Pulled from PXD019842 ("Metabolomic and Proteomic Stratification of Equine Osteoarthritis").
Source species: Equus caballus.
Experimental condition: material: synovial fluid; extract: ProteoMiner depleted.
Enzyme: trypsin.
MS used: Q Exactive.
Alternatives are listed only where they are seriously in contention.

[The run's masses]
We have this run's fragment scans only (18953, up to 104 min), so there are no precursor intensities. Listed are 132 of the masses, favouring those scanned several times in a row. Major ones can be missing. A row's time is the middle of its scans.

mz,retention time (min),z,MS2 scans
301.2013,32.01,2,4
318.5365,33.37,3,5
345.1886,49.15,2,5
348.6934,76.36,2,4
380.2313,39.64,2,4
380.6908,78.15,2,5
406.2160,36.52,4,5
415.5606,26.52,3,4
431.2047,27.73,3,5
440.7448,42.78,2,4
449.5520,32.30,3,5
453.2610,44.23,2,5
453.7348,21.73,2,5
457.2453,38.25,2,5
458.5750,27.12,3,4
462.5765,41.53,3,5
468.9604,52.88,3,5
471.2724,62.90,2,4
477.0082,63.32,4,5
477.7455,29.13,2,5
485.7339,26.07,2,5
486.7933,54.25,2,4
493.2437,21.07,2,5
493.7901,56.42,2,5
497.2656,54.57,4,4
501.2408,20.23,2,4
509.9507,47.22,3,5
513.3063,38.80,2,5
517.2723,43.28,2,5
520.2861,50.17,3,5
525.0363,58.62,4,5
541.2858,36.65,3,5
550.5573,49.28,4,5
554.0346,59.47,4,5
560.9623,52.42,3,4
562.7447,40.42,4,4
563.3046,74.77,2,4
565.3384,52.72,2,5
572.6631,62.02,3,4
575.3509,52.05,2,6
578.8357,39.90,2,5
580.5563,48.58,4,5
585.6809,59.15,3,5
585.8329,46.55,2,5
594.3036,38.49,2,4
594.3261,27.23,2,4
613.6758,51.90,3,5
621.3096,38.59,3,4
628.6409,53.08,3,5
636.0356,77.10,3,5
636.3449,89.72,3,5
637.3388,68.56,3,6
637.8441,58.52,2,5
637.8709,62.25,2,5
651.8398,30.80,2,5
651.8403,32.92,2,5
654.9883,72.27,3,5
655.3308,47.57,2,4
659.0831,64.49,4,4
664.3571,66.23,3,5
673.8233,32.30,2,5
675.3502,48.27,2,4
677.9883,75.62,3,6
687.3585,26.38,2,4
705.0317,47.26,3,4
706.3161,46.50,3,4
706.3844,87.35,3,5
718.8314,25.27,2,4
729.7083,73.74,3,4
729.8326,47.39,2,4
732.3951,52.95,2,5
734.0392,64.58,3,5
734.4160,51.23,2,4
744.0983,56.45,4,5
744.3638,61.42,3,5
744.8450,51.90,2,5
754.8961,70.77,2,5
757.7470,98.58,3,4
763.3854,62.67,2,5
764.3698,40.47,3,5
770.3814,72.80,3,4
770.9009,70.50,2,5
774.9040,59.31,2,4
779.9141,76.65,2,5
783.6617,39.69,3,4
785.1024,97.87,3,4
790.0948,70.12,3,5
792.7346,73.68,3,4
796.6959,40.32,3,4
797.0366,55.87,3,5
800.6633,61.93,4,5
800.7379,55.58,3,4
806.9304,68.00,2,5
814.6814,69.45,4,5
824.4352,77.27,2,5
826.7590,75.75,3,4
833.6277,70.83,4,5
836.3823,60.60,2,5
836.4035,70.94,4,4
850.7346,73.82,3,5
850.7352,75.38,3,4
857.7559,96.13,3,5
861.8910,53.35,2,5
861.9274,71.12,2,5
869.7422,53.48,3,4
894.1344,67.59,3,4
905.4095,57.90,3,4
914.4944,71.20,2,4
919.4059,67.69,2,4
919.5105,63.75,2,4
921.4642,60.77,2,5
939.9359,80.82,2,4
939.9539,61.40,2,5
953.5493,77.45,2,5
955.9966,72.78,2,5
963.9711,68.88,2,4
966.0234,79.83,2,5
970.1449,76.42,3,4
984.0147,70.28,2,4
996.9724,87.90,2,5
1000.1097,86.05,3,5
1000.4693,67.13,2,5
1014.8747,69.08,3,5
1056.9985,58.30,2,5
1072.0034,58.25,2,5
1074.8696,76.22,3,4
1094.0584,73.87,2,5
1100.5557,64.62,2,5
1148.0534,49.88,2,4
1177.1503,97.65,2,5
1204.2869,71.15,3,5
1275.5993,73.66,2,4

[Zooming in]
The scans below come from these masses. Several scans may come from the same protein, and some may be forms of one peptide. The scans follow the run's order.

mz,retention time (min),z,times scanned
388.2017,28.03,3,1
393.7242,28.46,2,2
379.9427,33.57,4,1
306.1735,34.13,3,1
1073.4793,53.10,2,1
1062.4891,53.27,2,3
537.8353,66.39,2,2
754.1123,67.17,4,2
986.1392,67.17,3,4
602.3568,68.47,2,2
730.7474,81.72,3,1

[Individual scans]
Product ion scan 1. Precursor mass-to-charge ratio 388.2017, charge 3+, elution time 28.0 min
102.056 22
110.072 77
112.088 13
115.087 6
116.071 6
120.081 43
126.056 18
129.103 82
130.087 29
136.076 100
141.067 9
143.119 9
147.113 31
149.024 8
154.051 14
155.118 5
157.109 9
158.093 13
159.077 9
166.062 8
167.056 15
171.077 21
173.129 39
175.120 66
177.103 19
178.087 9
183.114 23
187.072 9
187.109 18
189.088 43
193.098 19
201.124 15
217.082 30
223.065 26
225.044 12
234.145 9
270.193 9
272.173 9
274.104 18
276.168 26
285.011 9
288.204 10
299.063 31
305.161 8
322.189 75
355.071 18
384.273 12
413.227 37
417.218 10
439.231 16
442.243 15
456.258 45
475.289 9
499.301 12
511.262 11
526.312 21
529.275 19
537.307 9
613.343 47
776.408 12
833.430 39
Shortlist:
* LSEGYSIHTR | 99%
Interpreted peaks:
102.056: Imm-E
110.072: Imm-H
112.088: Imm-R-NH3
136.076: Imm-Y
157.109: y1-H2O
158.093: y1-NH3
173.129: a2
175.120: y1
183.114: b2-H2O
201.124: b2
274.104: internal SEG
276.168: y2
413.227: y3
417.218: y7++
439.231: internal SIHT
526.312: y4
613.343: y5
776.408: y6
833.430: y7

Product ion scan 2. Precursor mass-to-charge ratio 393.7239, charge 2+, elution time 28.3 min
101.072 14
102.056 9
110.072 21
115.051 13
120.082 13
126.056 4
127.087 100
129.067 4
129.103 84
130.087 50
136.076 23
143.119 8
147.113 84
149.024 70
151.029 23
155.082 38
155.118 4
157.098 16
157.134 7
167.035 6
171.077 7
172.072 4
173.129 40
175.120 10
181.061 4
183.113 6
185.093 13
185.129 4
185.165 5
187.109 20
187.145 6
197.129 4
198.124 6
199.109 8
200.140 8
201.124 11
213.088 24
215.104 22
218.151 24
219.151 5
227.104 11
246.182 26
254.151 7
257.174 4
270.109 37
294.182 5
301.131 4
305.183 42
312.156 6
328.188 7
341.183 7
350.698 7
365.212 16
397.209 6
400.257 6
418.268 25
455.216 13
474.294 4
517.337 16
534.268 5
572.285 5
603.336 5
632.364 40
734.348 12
Shortlist:
* GPDVLSAK | 99%
Interpreted peaks:
127.087: a2
129.103: y1-H2O
130.087: y1-NH3
147.113: y1
155.082: b2
185.093: internal PD-CO
187.109: internal DV-CO
200.140: y2-H2O
201.124: y2-NH3
213.088: internal PD
215.104: internal DV
218.151: y2
270.109: b3
305.183: y3
312.156: internal PDV
328.188: internal DVL
365.212: y7++
400.257: y4-H2O
418.268: y4
517.337: y5
632.364: y6

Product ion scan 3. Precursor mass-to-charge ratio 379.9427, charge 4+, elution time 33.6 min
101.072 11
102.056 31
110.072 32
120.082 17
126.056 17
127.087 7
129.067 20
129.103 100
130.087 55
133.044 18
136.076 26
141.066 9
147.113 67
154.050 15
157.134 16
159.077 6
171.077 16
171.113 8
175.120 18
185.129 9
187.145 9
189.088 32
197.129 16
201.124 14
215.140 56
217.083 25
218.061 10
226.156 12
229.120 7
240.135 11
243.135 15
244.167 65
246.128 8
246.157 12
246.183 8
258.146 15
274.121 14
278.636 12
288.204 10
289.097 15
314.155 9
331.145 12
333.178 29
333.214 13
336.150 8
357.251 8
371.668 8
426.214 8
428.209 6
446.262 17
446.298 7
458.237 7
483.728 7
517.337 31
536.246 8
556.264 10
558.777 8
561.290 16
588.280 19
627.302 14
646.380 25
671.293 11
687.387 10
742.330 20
Shortlist:
* SEIAHRFN[Deamidated]DLGEK | 85%
* anything else | 15%
Interpreted peaks:
102.056: Imm-E
110.072: Imm-H
120.082: Imm-F
129.103: y1-H2O
130.087: y1-NH3
147.113: y1
189.088: a2
217.083: b2
258.146: y2-H2O
333.178: y3
446.262: y4
536.246: b9++
556.264: internal HRFN[Deamidated]
558.777: y9++
561.290: y5

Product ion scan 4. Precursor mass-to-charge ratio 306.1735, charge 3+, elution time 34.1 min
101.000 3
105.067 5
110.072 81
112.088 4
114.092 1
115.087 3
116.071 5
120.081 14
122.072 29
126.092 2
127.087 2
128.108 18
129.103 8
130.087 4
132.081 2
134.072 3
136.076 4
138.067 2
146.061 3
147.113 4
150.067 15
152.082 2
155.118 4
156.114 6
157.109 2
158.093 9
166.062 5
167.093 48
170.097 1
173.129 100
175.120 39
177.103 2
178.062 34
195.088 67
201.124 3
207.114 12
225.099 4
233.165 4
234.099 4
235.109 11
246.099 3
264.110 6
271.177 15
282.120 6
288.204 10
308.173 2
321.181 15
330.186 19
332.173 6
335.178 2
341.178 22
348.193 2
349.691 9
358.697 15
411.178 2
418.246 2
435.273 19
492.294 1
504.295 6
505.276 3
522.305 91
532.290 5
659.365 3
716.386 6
Shortlist:
* SLGHAYIR | 99%
Interpreted peaks:
110.072: Imm-H
112.088: Imm-R-NH3
136.076: Imm-Y
157.109: y1-H2O
158.093: y1-NH3
167.093: internal GH-CO
173.129: a2
175.120: y1
195.088: internal GH
201.124: b2
207.114: internal AY-CO
235.109: internal AY
271.177: y2-NH3
288.204: y2
308.173: internal LGH
330.186: y5++
348.193: internal AYI
358.697: y6++
504.295: y4-H2O
505.276: y4-NH3
522.305: y4
659.365: y5
716.386: y6

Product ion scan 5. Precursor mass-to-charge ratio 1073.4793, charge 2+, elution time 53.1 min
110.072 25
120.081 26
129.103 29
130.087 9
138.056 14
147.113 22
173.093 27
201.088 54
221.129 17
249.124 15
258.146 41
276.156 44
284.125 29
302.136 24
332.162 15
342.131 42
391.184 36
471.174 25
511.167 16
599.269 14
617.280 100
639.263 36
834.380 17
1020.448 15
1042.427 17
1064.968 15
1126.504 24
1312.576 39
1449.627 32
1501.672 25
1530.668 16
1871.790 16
Shortlist:
* AETFTFHADIC[Carbamidomethyl]TLPEDEK and a sodium ion in place of a proton (+21.982 Da), position not fixed by the fragments | 90%
Interpreted peaks:
110.072: Imm-H
120.081: Imm-F
129.103: y1-H2O
130.087: y1-NH3
147.113: y1
173.093: a2
201.088: b2
221.129: internal TF-CO
249.124: internal TF
258.146: y2-H2O
276.156: y2
284.125: b3-H2O
302.136: b3
391.184: y3
639.263: y5
834.380: b7
1020.448: b9
1064.968: p-NH3++
1126.504: y9
1312.576: y11
1449.627: y12

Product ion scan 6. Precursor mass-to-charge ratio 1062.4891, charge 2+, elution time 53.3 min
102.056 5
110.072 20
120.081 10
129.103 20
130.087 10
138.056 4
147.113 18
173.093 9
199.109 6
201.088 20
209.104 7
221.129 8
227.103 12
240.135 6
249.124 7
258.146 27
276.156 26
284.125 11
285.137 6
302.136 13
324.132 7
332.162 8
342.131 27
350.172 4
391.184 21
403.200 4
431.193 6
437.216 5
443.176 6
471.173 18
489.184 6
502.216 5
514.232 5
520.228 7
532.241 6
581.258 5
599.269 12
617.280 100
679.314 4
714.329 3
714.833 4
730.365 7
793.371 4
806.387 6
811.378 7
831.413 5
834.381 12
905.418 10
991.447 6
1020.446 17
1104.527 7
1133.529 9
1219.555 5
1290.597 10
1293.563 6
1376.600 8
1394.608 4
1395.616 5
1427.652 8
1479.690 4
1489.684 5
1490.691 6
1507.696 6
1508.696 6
Against scan 5, this peptide measures about 21.98 Da lighter. Recurring here: that scan's b2, b3, b7, b9, y1, y2 and y3. Shifted by that mass: scan 5's y5 to 617.280, y9 to 1104.527, y11 to 1290.597, y12 to 1427.652.
Shortlist:
* AETFTFHADIC[Carbamidomethyl]TLPEDEK | 99%
Interpreted peaks:
102.056: Imm-E
110.072: Imm-H
120.081: Imm-F
129.103: y1-H2O
130.087: y1-NH3
147.113: y1
173.093: a2
199.109: internal PE-CO
201.088: b2
209.104: internal HA
221.129: internal TF-CO
227.103: internal PE
249.124: internal TF
258.146: y2-H2O
276.156: y2
284.125: b3-H2O
285.137: internal FH
302.136: b3
324.132: internal HAD
332.162: internal TFT-H2O
342.131: internal PED
350.172: internal TFT
391.184: y3
431.193: b4-H2O
437.216: internal HADI
471.173: internal PEDE
502.216: y4-H2O
520.228: y4
532.241: b5-H2O
599.269: y5-H2O
617.280: y5
679.314: b6-H2O
714.329: y12++
714.833: y12++ isotope
730.365: y6
806.387: a7
831.413: y7
834.381: b7
905.418: b8
991.447: y8
1020.446: b9
1104.527: y9
1133.529: b10
1219.555: y10
1290.597: y11
1293.563: b11
1376.600: b12-H2O
1394.608: b12
1395.616: b12 isotope
1427.652: y12
1479.690: a13
1489.684: b13-H2O
1490.691: b13-H2O isotope
1507.696: b13
1508.696: b13 isotope

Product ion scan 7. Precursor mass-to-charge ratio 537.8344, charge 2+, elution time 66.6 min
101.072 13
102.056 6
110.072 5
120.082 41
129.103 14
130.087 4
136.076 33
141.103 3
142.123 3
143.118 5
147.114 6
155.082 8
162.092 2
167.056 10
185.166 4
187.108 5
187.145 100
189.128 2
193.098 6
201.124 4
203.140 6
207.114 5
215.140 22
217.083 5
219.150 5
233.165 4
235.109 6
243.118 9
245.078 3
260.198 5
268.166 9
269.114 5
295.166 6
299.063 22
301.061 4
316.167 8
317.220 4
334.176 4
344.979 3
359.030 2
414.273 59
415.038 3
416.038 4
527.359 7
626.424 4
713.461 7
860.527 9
Shortlist:
* TLFSVIPGLK | 99%
Interpreted peaks:
120.082: Imm-F
129.103: y1-H2O
130.087: y1-NH3
147.114: y1
155.082: internal PG
187.108: internal SV
187.145: a2
207.114: internal FS-CO
215.140: b2
235.109: internal FS
260.198: y2
268.166: internal IPG
316.167: internal FSV-H2O
317.220: y3
334.176: internal FSV
414.273: y4
527.359: y5
626.424: y6
713.461: y7
860.527: y8

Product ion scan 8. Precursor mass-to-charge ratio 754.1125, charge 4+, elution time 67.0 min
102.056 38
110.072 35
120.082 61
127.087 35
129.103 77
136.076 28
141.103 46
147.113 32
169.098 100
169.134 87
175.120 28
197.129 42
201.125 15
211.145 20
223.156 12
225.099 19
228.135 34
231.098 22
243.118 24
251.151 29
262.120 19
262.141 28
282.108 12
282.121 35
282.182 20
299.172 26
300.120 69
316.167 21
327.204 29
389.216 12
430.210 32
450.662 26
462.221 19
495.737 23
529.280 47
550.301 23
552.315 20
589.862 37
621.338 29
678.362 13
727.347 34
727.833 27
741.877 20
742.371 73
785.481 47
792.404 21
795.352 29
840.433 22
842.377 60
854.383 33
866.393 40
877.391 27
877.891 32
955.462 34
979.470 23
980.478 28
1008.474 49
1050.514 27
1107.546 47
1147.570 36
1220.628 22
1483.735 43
Shortlist:
* SH[Carbamidomethyl]C[Carbamidomethyl]IAEVKEDDLPSDLPALAADFAEDK | 30%
* SHC[Carbamidomethyl]IAE[Carbamidomethyl]VKEDDLPSDLPALAADFAEDK | 5%
* anything else | 65%
Interpreted peaks (top candidate):
102.056: Imm-E
110.072: Imm-H
120.082: Imm-F
129.103: y1-H2O
147.113: y1
262.141: y2
282.108: internal PSD-H2O
282.121: b2
282.182: internal LPA
300.120: internal PSD
327.204: internal ALAA
462.221: y4
727.833: b12++
795.352: y7
854.383: b7
866.393: y8
877.391: b15++
877.891: b15++ isotope
979.470: y9
980.478: y9 isotope
1050.514: y10
1147.570: y11

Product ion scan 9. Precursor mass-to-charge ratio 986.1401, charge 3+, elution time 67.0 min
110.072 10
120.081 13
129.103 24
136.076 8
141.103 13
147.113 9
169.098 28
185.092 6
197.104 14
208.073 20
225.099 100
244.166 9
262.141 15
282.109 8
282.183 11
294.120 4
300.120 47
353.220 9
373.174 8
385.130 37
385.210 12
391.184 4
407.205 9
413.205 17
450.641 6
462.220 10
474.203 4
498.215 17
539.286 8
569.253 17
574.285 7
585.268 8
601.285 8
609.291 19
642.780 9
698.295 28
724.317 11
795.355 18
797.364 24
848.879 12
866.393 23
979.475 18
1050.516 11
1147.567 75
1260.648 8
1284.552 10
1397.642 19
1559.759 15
Shortlist:
* SHC[Carbamidomethyl]IAEVKEDDLPSDLPALAADFAEDK | 99%
Interpreted peaks:
110.072: Imm-H
120.081: Imm-F
129.103: y1-H2O
141.103: internal PA-CO
147.113: y1
169.098: internal PA
185.092: internal PS
197.104: a2
225.099: b2
262.141: y2
282.109: internal PSD-H2O
282.183: internal LPA
300.120: internal PSD
353.220: internal PALA
373.174: y3-H2O
385.130: b3
391.184: y3
413.205: internal DLPS
462.220: y4
474.203: internal C[Carbamidomethyl]IAE
498.215: b4
539.286: internal PALAAD
569.253: b5
574.285: y11++
585.268: b10++
609.291: y5
642.780: b11++
698.295: b6
724.317: y6
795.355: y7
797.364: b7
848.879: b15++
866.393: y8
979.475: y9
1050.516: y10
1147.567: y11
1260.648: y12
1284.552: b11
1397.642: b12
1559.759: y15

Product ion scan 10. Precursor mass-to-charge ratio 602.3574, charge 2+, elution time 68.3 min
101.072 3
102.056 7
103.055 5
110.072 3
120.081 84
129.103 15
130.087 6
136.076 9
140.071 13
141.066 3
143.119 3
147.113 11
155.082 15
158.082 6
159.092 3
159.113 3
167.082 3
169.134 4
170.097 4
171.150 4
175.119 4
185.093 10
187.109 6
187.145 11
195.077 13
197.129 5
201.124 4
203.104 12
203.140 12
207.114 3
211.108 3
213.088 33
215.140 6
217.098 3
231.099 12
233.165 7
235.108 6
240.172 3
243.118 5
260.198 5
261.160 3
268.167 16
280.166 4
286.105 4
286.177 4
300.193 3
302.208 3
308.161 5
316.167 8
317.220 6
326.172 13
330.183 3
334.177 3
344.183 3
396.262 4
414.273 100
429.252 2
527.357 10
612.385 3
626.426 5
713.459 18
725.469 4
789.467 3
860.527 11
Relative to scan 7, this peptide measures about 129.05 Da heavier. Shared peaks include scan 7's y1, y2, y3, y4, y5, y6, y7 and y8. Shifted by that mass: scan 7's b2 to 344.183 (b3 here).
Shortlist:
* ETLFSVIPGLK | 99%
Interpreted peaks:
102.056: a1
120.081: Imm-F
129.103: y1-H2O
130.087: y1-NH3
147.113: y1
155.082: internal PG
159.113: internal SV-CO
187.109: internal SV
187.145: internal TL-CO
197.129: internal TL-H2O
203.104: a2
207.114: internal FS-CO
213.088: b2-H2O
215.140: internal TL
217.098: internal FS-H2O
231.099: b2
233.165: internal LF-CO
235.108: internal FS
260.198: y2
261.160: internal LF
268.167: internal IPG
300.193: y3-NH3
316.167: internal FSV-H2O
317.220: y3
326.172: b3-H2O
334.177: internal FSV
344.183: b3
396.262: y4-H2O
414.273: y4
527.357: y5
626.426: y6
713.459: y7
860.527: y8

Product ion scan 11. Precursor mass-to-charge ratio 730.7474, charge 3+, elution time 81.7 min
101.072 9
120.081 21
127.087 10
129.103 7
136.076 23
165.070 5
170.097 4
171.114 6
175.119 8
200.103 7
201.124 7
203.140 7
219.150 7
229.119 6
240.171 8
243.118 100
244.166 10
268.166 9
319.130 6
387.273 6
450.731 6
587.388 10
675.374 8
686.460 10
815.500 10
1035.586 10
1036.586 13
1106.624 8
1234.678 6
Shortlist: unknown

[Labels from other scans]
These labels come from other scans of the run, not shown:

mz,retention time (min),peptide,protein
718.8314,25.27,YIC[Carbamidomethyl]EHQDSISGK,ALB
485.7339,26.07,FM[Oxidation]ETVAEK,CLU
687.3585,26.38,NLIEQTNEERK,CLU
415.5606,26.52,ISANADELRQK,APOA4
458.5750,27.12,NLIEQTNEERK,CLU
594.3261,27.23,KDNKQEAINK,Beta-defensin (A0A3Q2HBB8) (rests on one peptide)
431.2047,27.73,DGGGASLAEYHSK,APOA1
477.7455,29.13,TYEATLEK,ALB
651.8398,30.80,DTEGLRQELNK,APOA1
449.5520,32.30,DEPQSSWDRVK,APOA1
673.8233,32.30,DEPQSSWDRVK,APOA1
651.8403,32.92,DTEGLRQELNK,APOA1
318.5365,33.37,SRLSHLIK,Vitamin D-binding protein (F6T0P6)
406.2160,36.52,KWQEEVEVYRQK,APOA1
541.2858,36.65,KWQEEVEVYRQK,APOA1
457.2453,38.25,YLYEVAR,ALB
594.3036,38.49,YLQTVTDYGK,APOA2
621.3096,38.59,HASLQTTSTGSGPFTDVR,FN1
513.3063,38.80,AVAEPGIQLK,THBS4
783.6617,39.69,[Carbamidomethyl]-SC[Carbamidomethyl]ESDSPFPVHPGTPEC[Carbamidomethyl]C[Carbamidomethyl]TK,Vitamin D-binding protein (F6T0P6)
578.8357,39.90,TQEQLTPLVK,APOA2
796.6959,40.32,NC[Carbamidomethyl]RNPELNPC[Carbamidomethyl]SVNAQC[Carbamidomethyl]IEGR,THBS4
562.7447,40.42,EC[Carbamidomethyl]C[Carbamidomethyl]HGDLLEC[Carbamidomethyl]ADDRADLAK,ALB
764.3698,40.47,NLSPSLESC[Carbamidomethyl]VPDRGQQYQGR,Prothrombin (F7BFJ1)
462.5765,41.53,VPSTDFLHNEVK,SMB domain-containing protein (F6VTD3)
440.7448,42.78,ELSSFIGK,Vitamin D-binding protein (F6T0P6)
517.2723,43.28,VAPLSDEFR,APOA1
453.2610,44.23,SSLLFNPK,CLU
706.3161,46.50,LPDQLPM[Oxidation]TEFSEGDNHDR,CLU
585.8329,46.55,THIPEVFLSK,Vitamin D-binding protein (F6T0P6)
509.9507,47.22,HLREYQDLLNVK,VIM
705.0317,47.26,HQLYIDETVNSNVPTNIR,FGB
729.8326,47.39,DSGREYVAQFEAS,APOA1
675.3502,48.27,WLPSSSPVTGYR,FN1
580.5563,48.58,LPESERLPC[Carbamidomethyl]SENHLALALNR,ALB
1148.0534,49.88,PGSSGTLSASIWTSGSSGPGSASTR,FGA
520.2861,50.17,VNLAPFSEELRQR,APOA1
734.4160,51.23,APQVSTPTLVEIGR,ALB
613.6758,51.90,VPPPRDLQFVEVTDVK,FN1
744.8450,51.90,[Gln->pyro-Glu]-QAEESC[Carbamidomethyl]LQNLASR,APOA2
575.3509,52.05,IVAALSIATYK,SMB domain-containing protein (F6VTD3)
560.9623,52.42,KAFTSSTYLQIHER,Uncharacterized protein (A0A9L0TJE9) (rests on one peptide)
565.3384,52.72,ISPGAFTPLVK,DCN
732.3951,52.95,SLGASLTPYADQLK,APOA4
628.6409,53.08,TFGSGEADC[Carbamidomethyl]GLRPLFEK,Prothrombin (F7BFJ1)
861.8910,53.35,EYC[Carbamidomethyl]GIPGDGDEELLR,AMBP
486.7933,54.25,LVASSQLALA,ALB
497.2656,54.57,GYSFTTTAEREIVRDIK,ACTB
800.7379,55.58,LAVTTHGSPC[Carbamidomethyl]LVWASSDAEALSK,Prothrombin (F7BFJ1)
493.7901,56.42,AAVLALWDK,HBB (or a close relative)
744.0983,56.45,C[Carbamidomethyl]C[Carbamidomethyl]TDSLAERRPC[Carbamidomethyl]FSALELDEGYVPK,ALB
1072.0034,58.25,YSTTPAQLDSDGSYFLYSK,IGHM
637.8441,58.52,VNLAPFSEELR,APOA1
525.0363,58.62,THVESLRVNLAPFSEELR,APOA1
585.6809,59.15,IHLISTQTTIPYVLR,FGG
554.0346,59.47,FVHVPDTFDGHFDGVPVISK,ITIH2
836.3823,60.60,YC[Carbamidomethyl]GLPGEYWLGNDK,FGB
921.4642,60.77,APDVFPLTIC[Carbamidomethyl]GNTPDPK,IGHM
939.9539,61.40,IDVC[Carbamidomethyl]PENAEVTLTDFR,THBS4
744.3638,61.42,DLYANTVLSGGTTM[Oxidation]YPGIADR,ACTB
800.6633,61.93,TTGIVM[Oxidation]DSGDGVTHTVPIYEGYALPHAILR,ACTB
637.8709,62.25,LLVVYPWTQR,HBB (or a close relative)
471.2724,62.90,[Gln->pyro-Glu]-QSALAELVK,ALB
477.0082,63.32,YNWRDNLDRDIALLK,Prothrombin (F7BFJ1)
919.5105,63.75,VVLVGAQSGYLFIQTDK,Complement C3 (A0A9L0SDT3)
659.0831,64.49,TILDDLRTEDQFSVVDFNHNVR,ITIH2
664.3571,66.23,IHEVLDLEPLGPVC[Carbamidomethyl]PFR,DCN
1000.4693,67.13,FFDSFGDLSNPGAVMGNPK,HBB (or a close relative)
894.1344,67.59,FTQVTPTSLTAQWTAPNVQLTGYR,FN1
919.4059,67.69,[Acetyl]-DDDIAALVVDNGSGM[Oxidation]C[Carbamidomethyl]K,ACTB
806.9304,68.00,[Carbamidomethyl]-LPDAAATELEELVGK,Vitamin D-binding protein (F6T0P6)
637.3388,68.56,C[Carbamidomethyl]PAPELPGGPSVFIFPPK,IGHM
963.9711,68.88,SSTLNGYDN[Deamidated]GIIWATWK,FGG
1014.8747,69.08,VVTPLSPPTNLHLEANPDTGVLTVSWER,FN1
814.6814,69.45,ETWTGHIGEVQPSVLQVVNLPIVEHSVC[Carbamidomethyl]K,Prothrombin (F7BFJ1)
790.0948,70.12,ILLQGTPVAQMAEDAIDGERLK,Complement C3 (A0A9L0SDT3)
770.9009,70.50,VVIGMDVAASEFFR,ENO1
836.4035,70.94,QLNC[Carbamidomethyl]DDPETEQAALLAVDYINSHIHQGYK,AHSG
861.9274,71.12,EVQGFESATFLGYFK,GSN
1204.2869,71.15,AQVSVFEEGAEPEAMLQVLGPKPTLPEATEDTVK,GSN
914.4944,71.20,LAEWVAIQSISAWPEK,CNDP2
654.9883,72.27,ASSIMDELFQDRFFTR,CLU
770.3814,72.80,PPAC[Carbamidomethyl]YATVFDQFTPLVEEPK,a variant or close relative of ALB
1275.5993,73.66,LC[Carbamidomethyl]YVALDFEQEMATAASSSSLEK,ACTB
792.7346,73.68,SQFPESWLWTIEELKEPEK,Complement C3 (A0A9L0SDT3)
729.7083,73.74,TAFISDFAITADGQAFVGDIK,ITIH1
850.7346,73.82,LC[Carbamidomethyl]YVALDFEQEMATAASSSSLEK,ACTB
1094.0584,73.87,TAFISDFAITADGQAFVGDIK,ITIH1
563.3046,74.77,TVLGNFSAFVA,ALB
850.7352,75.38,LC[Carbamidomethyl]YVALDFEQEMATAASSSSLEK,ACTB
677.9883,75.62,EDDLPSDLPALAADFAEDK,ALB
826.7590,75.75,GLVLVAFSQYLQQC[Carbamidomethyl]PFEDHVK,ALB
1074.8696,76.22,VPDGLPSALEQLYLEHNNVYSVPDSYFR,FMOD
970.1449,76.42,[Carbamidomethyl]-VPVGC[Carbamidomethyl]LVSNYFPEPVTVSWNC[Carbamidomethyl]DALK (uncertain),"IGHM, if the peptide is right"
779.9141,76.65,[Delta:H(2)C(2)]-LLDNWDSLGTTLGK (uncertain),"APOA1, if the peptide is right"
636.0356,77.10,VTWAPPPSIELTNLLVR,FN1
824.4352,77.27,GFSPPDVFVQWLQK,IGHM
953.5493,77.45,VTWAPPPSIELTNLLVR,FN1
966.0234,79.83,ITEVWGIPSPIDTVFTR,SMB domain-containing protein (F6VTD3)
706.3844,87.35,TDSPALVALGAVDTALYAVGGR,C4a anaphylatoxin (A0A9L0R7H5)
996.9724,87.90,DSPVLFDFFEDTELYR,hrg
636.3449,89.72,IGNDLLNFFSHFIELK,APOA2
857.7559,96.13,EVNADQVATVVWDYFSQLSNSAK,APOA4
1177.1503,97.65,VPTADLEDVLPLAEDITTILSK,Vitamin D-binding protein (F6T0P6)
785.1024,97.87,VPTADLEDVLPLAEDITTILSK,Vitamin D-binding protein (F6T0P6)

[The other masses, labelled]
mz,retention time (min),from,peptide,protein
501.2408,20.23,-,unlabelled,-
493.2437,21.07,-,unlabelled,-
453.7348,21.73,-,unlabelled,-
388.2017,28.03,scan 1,LSEGYSIHTR,PSMB1
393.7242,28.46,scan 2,GPDVLSAK,ITIH4
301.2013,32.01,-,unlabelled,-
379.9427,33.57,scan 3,SEIAHRFN[Deamidated]DLGEK,ALB
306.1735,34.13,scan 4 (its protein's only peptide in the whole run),SLGHAYIR,ABHD10 (rests on one peptide)
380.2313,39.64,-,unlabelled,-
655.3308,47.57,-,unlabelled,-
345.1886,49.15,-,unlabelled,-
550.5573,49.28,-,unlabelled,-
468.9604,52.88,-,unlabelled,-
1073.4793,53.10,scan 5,AETFTFHADIC[Carbamidomethyl]TLPEDEK + a sodium ion in place of a proton (+21.982 Da) (site open),ALB
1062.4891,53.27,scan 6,AETFTFHADIC[Carbamidomethyl]TLPEDEK,ALB
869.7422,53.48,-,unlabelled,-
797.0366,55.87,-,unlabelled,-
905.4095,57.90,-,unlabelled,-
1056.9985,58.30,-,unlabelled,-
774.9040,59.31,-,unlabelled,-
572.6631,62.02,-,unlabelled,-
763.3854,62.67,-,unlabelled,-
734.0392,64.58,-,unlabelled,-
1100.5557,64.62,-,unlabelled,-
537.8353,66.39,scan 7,TLFSVIPGLK,ITIH4
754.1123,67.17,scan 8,SH[Carbamidomethyl]C[Carbamidomethyl]IAEVKEDDLPSDLPALAADFAEDK (only a guess),"ALB, if the peptide is right"
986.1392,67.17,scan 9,SHC[Carbamidomethyl]IAEVKEDDLPSDLPALAADFAEDK,ALB
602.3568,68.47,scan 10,ETLFSVIPGLK,ITIH4
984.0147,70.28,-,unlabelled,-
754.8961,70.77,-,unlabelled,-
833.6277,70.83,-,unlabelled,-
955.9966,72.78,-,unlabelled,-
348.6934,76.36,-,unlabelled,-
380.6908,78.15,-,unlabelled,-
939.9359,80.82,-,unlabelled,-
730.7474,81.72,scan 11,unlabelled,-
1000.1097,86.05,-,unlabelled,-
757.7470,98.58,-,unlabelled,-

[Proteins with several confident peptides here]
- Scans 2, 7 and 10: 3 peptides of Inter-alpha-trypsin inhibitor heavy chain 4 (ITIH4, A0A3Q2H3F6). These scans cover residues 577-584 and 870-880 of its 984 residues.
- Scans 3, 5, 6 and 9: 3 peptides of Albumin (ALB, P35747). These scans cover residues 29-41, 310-336 and 527-544 of its 607 residues. Scan 8 may belong here too.